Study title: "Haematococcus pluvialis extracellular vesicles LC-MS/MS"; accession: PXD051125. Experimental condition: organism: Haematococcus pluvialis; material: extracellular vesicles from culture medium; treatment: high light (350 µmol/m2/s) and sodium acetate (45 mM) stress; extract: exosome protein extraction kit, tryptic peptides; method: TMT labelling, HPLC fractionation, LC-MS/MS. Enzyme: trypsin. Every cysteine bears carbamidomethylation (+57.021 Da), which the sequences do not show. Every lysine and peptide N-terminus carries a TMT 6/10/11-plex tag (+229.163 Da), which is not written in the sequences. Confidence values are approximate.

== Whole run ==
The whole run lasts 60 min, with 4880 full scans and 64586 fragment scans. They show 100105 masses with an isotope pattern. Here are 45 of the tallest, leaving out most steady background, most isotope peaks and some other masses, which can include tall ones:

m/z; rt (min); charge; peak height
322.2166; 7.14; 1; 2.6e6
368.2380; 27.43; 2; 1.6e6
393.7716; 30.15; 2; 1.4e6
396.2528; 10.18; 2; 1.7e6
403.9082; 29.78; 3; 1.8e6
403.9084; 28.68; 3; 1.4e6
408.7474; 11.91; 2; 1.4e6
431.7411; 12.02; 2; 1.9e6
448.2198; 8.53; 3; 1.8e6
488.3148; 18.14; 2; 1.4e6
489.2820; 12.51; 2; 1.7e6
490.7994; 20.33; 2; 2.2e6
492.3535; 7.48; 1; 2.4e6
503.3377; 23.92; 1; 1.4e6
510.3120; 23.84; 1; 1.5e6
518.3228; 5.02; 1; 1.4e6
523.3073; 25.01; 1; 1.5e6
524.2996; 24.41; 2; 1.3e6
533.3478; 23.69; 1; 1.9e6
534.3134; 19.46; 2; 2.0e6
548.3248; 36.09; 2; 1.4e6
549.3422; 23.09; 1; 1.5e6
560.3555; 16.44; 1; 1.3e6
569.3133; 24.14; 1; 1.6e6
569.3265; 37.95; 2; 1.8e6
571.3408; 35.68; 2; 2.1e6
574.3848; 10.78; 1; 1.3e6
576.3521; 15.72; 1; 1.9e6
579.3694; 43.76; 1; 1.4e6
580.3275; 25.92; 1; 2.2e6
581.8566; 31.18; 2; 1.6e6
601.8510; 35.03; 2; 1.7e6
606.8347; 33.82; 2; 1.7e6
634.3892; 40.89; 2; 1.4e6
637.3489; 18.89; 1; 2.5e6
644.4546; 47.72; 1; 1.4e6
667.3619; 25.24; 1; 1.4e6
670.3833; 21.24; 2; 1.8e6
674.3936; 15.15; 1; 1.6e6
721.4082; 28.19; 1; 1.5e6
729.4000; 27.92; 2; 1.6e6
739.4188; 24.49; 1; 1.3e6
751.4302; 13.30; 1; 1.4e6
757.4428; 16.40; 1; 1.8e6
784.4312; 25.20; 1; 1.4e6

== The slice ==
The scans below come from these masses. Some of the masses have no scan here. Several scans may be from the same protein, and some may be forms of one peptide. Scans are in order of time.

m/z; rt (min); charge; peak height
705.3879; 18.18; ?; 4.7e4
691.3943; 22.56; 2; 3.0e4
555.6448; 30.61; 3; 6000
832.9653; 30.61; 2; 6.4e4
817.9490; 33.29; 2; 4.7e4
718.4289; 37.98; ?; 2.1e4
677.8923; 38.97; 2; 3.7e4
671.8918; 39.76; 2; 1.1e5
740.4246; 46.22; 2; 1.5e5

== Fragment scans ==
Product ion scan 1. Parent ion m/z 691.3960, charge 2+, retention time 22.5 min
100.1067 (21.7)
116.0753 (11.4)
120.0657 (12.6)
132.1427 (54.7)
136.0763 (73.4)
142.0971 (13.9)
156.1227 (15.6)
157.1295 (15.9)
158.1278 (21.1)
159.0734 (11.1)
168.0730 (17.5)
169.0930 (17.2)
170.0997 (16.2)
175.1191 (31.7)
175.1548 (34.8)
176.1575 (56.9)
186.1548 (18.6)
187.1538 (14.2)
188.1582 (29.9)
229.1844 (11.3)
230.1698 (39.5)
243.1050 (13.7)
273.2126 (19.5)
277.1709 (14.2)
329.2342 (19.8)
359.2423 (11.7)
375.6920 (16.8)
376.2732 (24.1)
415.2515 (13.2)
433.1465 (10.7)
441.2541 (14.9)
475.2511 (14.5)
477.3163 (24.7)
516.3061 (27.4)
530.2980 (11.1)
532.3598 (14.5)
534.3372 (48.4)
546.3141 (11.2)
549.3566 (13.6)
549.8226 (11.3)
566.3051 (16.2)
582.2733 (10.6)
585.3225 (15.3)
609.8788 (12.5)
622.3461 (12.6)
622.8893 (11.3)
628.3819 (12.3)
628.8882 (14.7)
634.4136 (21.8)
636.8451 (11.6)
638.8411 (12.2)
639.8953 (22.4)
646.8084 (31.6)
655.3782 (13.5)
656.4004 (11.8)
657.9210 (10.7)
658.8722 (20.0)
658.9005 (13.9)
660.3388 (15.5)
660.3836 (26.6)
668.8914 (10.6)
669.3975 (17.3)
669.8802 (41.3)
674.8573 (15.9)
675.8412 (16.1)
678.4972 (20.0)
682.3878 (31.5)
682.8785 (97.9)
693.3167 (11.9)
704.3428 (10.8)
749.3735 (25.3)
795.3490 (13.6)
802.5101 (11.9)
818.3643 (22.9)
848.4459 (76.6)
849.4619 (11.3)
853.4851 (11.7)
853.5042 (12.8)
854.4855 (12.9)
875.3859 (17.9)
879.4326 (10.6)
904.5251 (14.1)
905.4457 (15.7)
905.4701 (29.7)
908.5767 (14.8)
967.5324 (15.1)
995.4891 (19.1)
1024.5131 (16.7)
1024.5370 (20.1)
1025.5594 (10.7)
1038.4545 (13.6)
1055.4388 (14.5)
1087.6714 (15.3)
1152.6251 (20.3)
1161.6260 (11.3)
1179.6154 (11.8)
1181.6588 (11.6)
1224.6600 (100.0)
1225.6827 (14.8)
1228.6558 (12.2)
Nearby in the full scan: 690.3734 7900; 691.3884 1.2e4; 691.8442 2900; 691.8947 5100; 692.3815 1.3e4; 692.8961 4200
Match: AGGNYGVGTK (prob. 98%)
Protein: PDZ domain-containing protein (HaLaN_22708, A0A6A0A3Z5, Haematococcus lacustris)
Marked peaks: 682.8785 = prec-NH3^2, 848.4459 = b7, 136.0763 = immonium Y, 534.3372 = y3, 230.1698 = cleaved tag, 682.3878 = prec-H2O^2, 905.4701 = b8, 749.3735 = b6, 477.3163 = y2, 376.2732 = y1, 1024.5370 = y8, 273.2126 = a1, 967.5324 = y7, 415.2515 = b3, 853.5042 = y6, 359.2423 = y1-NH3

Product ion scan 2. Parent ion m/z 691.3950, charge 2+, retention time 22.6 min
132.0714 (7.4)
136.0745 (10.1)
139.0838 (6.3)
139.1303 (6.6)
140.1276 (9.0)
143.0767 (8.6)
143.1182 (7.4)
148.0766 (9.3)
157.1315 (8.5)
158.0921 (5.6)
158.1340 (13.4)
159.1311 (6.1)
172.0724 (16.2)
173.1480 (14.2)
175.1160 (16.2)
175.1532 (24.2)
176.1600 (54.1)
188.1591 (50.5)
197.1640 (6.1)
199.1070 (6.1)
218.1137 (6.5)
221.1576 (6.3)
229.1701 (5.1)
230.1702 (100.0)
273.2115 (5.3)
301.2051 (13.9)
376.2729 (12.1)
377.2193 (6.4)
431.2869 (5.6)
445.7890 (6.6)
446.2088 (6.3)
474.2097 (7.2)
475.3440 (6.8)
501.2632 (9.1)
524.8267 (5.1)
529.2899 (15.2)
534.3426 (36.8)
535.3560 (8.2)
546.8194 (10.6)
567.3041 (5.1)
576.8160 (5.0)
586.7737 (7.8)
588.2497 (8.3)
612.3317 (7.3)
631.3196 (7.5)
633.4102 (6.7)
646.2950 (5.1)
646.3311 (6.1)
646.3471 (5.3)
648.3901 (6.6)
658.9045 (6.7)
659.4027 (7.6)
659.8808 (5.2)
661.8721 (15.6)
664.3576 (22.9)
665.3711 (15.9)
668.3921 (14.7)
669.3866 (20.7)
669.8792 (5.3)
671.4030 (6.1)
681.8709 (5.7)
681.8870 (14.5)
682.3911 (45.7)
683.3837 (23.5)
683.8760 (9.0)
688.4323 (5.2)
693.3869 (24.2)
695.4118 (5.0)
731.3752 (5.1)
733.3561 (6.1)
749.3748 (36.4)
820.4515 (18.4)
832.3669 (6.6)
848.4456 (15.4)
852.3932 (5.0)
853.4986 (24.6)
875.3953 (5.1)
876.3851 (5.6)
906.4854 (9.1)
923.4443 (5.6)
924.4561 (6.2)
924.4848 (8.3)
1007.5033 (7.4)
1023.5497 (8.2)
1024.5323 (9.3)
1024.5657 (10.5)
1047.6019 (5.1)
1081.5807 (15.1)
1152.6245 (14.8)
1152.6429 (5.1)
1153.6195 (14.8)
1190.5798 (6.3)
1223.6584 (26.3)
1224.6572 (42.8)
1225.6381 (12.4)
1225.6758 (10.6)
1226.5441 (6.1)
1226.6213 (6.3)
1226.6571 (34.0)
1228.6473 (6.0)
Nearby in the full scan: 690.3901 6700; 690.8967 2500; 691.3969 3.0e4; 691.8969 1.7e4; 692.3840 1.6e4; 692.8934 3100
Same precursor as scan 1 and at about the same time. The peaks in common include that scan's b6, b7, y1, y3 and y6.
Match: AGGNYGVGTK (prob. 99%)
Protein: PDZ domain-containing protein (HaLaN_22708, A0A6A0A3Z5, Haematococcus lacustris)
Marked peaks: 230.1702 = cleaved tag, 682.3911 = prec-H2O^2, 534.3426 = y3, 749.3748 = b6, 853.4986 = y6, 820.4515 = a7, 848.4456 = b7, 529.2899 = b4, 1081.5807 = y9, 301.2051 = b1, 376.2729 = y1, 1024.5657 = y8, 136.0745 = immonium Y, 633.4102 = y4, 273.2115 = a1, 731.3752 = b6-H2O

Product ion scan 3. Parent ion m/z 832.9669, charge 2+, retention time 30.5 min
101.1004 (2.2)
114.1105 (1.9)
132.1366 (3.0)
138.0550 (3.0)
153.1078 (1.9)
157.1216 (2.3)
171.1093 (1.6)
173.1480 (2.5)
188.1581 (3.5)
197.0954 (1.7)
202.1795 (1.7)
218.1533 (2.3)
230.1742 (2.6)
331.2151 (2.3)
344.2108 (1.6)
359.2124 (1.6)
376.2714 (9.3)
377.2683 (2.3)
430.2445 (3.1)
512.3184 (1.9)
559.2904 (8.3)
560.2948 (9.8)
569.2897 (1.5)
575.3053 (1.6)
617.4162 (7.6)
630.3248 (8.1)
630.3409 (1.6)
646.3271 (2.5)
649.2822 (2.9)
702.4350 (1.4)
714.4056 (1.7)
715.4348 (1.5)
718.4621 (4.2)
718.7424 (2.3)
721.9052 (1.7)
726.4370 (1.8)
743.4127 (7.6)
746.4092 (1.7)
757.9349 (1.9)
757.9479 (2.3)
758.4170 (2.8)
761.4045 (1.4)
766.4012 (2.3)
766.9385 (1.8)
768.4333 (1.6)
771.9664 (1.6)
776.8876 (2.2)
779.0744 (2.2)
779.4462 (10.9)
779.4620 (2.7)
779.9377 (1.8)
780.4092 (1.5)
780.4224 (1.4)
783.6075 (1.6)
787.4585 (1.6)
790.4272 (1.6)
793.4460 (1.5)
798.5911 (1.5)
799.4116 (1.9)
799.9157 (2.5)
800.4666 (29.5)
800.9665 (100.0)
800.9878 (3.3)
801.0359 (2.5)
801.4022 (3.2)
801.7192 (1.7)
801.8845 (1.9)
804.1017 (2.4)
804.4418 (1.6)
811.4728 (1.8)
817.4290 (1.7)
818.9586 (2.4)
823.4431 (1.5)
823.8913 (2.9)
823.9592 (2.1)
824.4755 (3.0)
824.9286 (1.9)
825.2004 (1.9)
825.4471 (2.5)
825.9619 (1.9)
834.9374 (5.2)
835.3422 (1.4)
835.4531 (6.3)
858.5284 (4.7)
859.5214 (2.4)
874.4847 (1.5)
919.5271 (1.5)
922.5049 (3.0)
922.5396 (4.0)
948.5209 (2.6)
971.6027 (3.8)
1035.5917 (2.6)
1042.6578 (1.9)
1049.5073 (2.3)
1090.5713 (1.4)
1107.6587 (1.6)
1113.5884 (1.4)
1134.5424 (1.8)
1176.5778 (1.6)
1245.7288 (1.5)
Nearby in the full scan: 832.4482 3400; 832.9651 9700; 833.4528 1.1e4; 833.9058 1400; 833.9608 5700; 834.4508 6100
Match: EAEALGM(+15.99)TQLK (prob. 99%)
Protein: phosphoserine transaminase (HaLaN_24757, A0A699ZV99, Haematococcus lacustris)
Marked peaks: 800.9665 = prec-CH4SO^2, 376.2714 = y1, 559.2904 = b3, 630.3248 = b4, 743.4127 = b5, 617.4162 = y3, 718.4621 = y4, 922.5396 = y6, 971.6027 = y7-CH4SO, 430.2445 = b2, 1035.5917 = y7, 331.2151 = a1, 823.9592 = prec-H2O^2, 359.2124 = b1, 1176.5778 = b9

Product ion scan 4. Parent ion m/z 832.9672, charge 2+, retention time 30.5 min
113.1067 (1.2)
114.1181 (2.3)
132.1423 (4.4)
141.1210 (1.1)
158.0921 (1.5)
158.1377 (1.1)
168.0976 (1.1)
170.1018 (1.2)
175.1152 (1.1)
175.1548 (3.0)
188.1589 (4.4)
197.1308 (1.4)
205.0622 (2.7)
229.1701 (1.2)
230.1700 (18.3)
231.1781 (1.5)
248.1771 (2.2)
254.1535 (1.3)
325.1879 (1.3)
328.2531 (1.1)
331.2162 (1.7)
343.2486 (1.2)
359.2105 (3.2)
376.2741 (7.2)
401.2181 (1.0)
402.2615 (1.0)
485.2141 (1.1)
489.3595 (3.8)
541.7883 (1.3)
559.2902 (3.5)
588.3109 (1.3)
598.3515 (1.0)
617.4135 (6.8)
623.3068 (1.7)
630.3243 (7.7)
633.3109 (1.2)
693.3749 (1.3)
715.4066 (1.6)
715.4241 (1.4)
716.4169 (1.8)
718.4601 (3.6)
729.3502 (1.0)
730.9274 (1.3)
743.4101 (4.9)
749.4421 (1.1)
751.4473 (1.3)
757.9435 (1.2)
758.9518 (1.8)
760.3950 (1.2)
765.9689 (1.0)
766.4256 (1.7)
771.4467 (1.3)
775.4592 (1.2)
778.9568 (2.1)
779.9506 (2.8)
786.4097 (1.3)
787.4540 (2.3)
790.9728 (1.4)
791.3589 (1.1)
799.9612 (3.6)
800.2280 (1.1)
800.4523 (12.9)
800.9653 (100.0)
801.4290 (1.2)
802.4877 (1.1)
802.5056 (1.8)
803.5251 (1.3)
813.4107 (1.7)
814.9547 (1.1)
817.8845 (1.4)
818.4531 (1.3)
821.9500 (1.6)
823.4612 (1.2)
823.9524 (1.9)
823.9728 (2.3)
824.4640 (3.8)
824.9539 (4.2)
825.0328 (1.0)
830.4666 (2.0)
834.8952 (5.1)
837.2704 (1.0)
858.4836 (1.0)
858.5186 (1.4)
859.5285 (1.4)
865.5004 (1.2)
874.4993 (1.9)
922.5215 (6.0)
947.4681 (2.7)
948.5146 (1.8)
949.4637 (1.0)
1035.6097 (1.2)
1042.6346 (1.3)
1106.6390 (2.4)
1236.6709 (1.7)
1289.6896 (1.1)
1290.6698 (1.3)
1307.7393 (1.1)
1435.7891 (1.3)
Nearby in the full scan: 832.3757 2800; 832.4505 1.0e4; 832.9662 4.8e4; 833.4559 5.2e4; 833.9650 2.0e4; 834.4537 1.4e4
The same precursor as scan 3 and at about the same time. Recurring here: that scan's b3, b4, b5, y1, y3, y4, y6 and y7.
Match: EAEALGM(+15.99)TQLK (prob. 99%)
Protein: phosphoserine transaminase (HaLaN_24757, A0A699ZV99, Haematococcus lacustris)
Marked peaks: 800.9653 = prec-CH4SO^2, 230.1700 = cleaved tag, 630.3243 = b4, 376.2741 = y1, 617.4135 = y3, 922.5215 = y6, 743.4101 = b5, 489.3595 = y2, 824.4640 = prec-NH3^2, 718.4601 = y4, 559.2902 = b3, 359.2105 = b1, 947.4681 = b7, 1106.6390 = y8, 823.9728 = prec-H2O^2, 331.2162 = a1, 859.5285 = y6-CH4SO 13C, 858.5186 = y6-CH4SO, 1042.6346 = y8-CH4SO, 1035.6097 = y7, 865.5004 = y5, 1289.6896 = y10-NH3, 402.2615 = a2

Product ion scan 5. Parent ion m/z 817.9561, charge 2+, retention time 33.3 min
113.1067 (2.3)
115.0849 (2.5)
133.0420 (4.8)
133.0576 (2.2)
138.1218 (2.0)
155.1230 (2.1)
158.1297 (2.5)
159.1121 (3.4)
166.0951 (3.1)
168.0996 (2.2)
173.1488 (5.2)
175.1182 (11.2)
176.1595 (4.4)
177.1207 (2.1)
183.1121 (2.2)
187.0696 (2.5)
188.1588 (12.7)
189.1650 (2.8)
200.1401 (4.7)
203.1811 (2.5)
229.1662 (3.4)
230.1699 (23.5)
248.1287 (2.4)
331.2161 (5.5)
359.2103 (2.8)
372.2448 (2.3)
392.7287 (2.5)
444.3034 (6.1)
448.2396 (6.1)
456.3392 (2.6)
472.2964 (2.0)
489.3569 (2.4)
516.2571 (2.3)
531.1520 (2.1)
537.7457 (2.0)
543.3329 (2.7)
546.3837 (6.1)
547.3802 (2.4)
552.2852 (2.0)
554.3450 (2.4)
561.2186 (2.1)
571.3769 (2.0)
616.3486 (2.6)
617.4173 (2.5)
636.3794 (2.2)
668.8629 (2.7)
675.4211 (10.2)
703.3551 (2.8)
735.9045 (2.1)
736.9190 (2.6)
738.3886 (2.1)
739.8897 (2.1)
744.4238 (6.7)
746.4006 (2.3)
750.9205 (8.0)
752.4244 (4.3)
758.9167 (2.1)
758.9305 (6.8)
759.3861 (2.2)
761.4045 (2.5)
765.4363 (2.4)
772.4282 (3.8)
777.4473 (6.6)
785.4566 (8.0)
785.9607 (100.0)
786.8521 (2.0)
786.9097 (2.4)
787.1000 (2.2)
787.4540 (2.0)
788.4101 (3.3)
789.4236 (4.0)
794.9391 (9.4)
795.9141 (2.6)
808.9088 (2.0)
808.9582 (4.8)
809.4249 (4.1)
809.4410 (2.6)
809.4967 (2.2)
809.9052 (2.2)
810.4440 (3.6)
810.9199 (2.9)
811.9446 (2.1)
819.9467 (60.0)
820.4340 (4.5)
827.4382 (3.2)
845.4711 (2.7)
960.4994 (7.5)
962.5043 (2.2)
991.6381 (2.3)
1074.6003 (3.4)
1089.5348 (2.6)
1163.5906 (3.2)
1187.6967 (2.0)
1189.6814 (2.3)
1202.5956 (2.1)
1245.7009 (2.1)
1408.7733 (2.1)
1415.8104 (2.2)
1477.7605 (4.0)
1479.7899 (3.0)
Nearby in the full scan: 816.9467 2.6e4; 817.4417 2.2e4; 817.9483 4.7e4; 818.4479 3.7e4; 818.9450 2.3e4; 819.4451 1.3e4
Match: AM(+15.99)LGQVDEGLK (prob. 60%)
Protein: PDZ domain-containing protein (HaLaN_22708, A0A6A0A3Z5, Haematococcus lacustris), if the peptide is right
Marked peaks: 785.9607 = prec-CH4SO^2, 230.1699 = cleaved tag, 675.4211 = y4, 960.4994 = b7, 448.2396 = b2, 546.3837 = y3, 808.9582 = prec-H2O^2, 772.4282 = y5-H2O, 1074.6003 = y8, 845.4711 = b6, 809.4410 = prec-NH3^2, 1089.5348 = b8, 489.3569 = y2, 554.3450 = b4-CH4SO, 746.4006 = b5, 1187.6967 = y9

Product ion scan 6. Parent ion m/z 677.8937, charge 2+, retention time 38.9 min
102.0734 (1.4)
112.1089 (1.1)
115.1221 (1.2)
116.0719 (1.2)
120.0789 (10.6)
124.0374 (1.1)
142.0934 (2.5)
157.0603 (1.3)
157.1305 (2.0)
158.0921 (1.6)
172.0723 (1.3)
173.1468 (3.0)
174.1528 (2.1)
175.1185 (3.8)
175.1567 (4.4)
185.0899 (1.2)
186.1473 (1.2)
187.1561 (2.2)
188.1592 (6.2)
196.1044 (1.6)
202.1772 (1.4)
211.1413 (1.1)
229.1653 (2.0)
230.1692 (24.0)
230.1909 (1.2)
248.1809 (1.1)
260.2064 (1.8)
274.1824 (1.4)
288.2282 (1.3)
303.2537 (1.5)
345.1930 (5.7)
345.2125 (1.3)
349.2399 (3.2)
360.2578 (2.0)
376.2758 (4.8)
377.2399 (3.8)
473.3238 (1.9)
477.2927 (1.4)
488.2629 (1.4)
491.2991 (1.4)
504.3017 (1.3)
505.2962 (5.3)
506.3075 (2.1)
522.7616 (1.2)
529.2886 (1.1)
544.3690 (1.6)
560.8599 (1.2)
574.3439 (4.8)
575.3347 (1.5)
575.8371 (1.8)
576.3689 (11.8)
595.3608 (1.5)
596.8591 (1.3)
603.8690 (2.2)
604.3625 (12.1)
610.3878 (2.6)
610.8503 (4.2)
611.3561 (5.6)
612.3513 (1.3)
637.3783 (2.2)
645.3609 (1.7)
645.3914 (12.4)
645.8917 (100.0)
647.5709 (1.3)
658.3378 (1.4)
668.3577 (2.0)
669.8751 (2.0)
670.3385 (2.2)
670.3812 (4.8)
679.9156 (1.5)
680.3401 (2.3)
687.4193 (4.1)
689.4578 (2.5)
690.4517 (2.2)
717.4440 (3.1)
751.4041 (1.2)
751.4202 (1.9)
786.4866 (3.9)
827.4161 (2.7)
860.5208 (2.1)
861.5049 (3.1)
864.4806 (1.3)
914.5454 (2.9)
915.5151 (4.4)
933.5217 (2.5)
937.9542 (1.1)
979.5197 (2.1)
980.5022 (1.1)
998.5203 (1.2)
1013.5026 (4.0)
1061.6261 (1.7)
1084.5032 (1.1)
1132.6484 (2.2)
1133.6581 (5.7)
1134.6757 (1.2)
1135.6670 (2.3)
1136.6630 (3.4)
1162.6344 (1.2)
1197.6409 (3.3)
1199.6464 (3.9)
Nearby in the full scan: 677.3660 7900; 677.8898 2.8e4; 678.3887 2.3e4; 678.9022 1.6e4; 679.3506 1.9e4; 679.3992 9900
Match: FQVLM(+15.99)DK (prob. 99%)
Protein: PDZ domain-containing protein (HaLaN_22708, A0A6A0A3Z5, Haematococcus lacustris)
Marked peaks: 645.8917 = prec-CH4SO^2, 230.1692 = cleaved tag, 604.3625 = b3, 576.3689 = a3, 120.0789 = immonium F, 505.2962 = b2, 376.2758 = y1, 915.5151 = b6-CH4SO, 687.4193 = y4-CH4SO, 786.4866 = y5-CH4SO, 377.2399 = b1, 349.2399 = a1, 717.4440 = b4, 914.5454 = y6-CH4SO, 689.4578 = a4, 979.5197 = b6, 751.4202 = y4, 491.2991 = y2, 488.2629 = b2-NH3, 864.4806 = b5

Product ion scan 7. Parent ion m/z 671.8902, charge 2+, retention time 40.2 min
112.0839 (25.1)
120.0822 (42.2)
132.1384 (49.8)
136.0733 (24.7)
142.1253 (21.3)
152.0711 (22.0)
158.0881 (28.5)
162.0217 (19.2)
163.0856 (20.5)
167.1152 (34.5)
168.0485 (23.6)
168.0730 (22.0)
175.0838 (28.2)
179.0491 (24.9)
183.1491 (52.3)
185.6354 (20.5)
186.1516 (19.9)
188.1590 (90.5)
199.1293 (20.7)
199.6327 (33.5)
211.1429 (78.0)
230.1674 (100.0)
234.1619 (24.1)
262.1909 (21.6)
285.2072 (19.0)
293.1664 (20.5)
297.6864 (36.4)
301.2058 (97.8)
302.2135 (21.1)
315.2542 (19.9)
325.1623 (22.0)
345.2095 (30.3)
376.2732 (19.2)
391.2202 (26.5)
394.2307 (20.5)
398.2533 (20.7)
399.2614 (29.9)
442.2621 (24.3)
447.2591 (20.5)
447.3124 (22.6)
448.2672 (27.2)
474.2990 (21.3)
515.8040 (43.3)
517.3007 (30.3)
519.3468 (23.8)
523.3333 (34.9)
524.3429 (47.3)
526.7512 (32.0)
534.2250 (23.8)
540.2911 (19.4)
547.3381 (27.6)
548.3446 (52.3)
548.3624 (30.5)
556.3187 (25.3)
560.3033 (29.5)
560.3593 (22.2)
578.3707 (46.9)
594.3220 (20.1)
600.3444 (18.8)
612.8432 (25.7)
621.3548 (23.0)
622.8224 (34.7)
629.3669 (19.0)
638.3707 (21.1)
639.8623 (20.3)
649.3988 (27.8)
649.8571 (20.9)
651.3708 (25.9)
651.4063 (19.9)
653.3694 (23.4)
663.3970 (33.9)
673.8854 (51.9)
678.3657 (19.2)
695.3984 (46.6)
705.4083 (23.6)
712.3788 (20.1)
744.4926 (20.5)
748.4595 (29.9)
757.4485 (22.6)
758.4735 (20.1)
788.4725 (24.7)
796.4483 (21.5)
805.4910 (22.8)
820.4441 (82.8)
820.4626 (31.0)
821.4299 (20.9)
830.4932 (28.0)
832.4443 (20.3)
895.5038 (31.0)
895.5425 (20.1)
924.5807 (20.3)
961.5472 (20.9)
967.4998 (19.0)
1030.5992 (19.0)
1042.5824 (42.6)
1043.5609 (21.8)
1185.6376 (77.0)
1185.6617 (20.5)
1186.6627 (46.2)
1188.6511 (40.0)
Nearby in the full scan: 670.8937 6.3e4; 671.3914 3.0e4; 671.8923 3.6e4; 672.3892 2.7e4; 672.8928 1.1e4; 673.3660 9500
Match: AFVTGDFK (prob. 99%)
Protein: Cytochrome b5 heme-binding domain-containing protein (HaLaN_06874, A0A699YQ45, Haematococcus lacustris)
Marked peaks: 230.1674 = cleaved tag, 301.2058 = b1, 820.4441 = b6, 695.3984 = y4, 1042.5824 = y7, 120.0822 = immonium F, 523.3333 = y2, 895.5038 = y6, 547.3381 = b3, 448.2672 = b2, 519.3468 = a3, 705.4083 = b5, 621.3548 = y3-NH3, 796.4483 = y5, 638.3707 = y3, 376.2732 = y1, 678.3657 = y4-NH3, 967.4998 = b7

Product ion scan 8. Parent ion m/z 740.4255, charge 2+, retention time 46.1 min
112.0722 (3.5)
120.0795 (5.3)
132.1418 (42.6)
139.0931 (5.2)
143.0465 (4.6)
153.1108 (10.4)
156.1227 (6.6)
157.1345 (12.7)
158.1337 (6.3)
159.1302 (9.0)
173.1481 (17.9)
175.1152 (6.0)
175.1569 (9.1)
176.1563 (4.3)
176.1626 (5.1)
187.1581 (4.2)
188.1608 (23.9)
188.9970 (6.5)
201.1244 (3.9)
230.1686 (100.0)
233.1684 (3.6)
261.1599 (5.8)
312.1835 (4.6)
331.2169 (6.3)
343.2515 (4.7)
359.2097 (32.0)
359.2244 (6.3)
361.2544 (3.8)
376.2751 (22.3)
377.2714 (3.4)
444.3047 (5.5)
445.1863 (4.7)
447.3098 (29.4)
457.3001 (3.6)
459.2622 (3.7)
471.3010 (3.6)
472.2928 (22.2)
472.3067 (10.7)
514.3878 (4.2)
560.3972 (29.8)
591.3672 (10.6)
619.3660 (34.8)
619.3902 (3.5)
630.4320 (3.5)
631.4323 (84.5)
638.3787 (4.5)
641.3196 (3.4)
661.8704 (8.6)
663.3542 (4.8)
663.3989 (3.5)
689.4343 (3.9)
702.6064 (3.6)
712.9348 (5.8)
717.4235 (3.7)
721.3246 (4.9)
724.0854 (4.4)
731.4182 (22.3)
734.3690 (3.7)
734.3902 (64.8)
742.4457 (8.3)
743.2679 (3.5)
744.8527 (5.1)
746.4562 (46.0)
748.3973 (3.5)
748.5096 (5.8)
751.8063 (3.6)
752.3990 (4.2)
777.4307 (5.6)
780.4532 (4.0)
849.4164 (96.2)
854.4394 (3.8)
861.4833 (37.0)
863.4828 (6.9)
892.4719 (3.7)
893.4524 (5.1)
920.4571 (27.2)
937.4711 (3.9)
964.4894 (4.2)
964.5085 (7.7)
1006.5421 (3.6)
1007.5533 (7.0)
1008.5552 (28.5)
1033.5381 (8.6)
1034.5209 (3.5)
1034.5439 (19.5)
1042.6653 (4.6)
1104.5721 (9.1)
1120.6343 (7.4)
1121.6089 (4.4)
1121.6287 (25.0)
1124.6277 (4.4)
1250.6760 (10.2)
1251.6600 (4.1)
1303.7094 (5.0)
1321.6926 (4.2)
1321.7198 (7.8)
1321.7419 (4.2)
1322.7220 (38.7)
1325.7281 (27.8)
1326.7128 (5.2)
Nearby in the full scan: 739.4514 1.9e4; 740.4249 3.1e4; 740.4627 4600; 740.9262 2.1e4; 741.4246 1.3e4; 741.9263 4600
Match: ELFDDALAK (prob. 99%)
Protein: PDZ domain-containing protein (HaLaN_22708, A0A6A0A3Z5, Haematococcus lacustris)
Marked peaks: 230.1686 = cleaved tag, 849.4164 = b5, 631.4323 = y4, 734.3902 = b4, 746.4562 = y5, 861.4833 = y6, 619.3660 = b3, 359.2097 = b1, 560.3972 = y3, 447.3098 = y2, 1008.5552 = y7, 920.4571 = b6, 1121.6287 = y8, 376.2751 = y1, 731.4182 = prec-H2O^2, 472.2928 = b2, 591.3672 = a3, 1104.5721 = b8, 1033.5381 = b7, 331.2169 = a1, 261.1599 = int LF, 444.3047 = a2, 120.0795 = immonium F

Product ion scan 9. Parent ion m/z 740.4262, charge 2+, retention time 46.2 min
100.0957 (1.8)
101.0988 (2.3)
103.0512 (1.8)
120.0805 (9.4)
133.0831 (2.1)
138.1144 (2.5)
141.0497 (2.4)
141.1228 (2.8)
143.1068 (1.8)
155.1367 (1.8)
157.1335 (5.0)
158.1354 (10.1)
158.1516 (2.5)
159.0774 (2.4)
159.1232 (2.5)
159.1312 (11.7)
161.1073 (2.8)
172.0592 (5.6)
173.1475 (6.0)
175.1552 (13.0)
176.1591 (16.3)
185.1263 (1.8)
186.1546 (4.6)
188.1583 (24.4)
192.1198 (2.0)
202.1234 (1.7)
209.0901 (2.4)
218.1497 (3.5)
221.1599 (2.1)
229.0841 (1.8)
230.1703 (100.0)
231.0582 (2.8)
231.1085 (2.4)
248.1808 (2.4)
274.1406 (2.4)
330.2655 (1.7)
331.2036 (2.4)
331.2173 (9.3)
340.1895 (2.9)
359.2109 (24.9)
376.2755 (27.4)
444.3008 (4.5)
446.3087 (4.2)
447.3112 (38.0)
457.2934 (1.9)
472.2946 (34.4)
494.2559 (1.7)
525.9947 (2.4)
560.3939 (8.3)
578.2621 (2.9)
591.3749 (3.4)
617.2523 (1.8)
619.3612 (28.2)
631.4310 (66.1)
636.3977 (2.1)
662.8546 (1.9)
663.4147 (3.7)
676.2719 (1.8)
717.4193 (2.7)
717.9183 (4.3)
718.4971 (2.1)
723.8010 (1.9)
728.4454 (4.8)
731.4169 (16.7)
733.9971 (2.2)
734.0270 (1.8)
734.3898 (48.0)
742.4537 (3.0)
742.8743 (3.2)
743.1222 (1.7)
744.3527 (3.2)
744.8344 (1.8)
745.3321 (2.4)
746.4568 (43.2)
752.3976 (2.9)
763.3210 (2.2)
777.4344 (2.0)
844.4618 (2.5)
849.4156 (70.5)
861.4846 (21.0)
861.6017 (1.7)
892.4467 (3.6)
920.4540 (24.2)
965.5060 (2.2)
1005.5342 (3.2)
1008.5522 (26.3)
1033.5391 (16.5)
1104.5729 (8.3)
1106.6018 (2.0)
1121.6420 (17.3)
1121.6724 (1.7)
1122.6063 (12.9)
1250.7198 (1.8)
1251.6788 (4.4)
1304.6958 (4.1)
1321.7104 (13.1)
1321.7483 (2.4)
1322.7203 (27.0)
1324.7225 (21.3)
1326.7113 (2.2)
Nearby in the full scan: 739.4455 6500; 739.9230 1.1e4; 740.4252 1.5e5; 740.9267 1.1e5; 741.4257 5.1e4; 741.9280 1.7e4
Same precursor as scan 8 and at about the same time. Recurring here: scan 8's y1, y2, y3, y4, y5, y6, y7 and y8.
Match: ELFDDALAK (prob. 99%)
Protein: PDZ domain-containing protein (HaLaN_22708, A0A6A0A3Z5, Haematococcus lacustris)
Marked peaks: 230.1703 = cleaved tag, 849.4156 = b5, 631.4310 = y4, 734.3898 = b4, 746.4568 = y5, 447.3112 = y2, 472.2946 = b2, 619.3612 = b3, 376.2755 = y1, 1008.5522 = y7, 359.2109 = b1, 920.4540 = b6, 861.4846 = y6, 1121.6420 = y8, 731.4169 = prec-H2O^2, 1033.5391 = b7, 120.0805 = immonium F, 331.2173 = a1, 560.3939 = y3, 1104.5729 = b8, 157.1335 = int AL-CO, 728.4454 = y5-H2O, 444.3008 = a2, 231.0582 = int DD, 844.4618 = y6-NH3, 185.1263 = int AL

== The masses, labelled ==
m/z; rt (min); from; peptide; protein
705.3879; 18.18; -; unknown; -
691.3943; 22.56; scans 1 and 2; AGGNYGVGTK; PDZ domain-containing protein (A0A6A0A3Z5)
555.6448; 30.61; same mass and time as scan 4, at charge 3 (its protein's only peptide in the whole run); EAEALGM(+15.99)TQLK; phosphoserine transaminase (A0A699ZV99) (rests on one peptide)
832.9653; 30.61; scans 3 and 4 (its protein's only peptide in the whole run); EAEALGM(+15.99)TQLK; phosphoserine transaminase (A0A699ZV99) (rests on one peptide)
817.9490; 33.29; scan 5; AM(+15.99)LGQVDEGLK (uncertain); PDZ domain-containing protein (A0A6A0A3Z5), if the peptide is right
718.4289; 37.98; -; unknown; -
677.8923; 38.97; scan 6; FQVLM(+15.99)DK; PDZ domain-containing protein (A0A6A0A3Z5)
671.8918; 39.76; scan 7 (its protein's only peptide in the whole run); AFVTGDFK; Cytochrome b5 heme-binding domain-containing protein (A0A699YQ45) (rests on one peptide)
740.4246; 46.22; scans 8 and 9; ELFDDALAK; PDZ domain-containing protein (A0A6A0A3Z5)

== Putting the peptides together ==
- Scans 1, 2, 6, 8 and 9: 3 peptides of PDZ domain-containing protein (HaLaN_22708, A0A6A0A3Z5, Haematococcus lacustris). These scans cover residues 216-225, 244-252 and 341-347 of its 369 residues. Scan 5 may belong here too.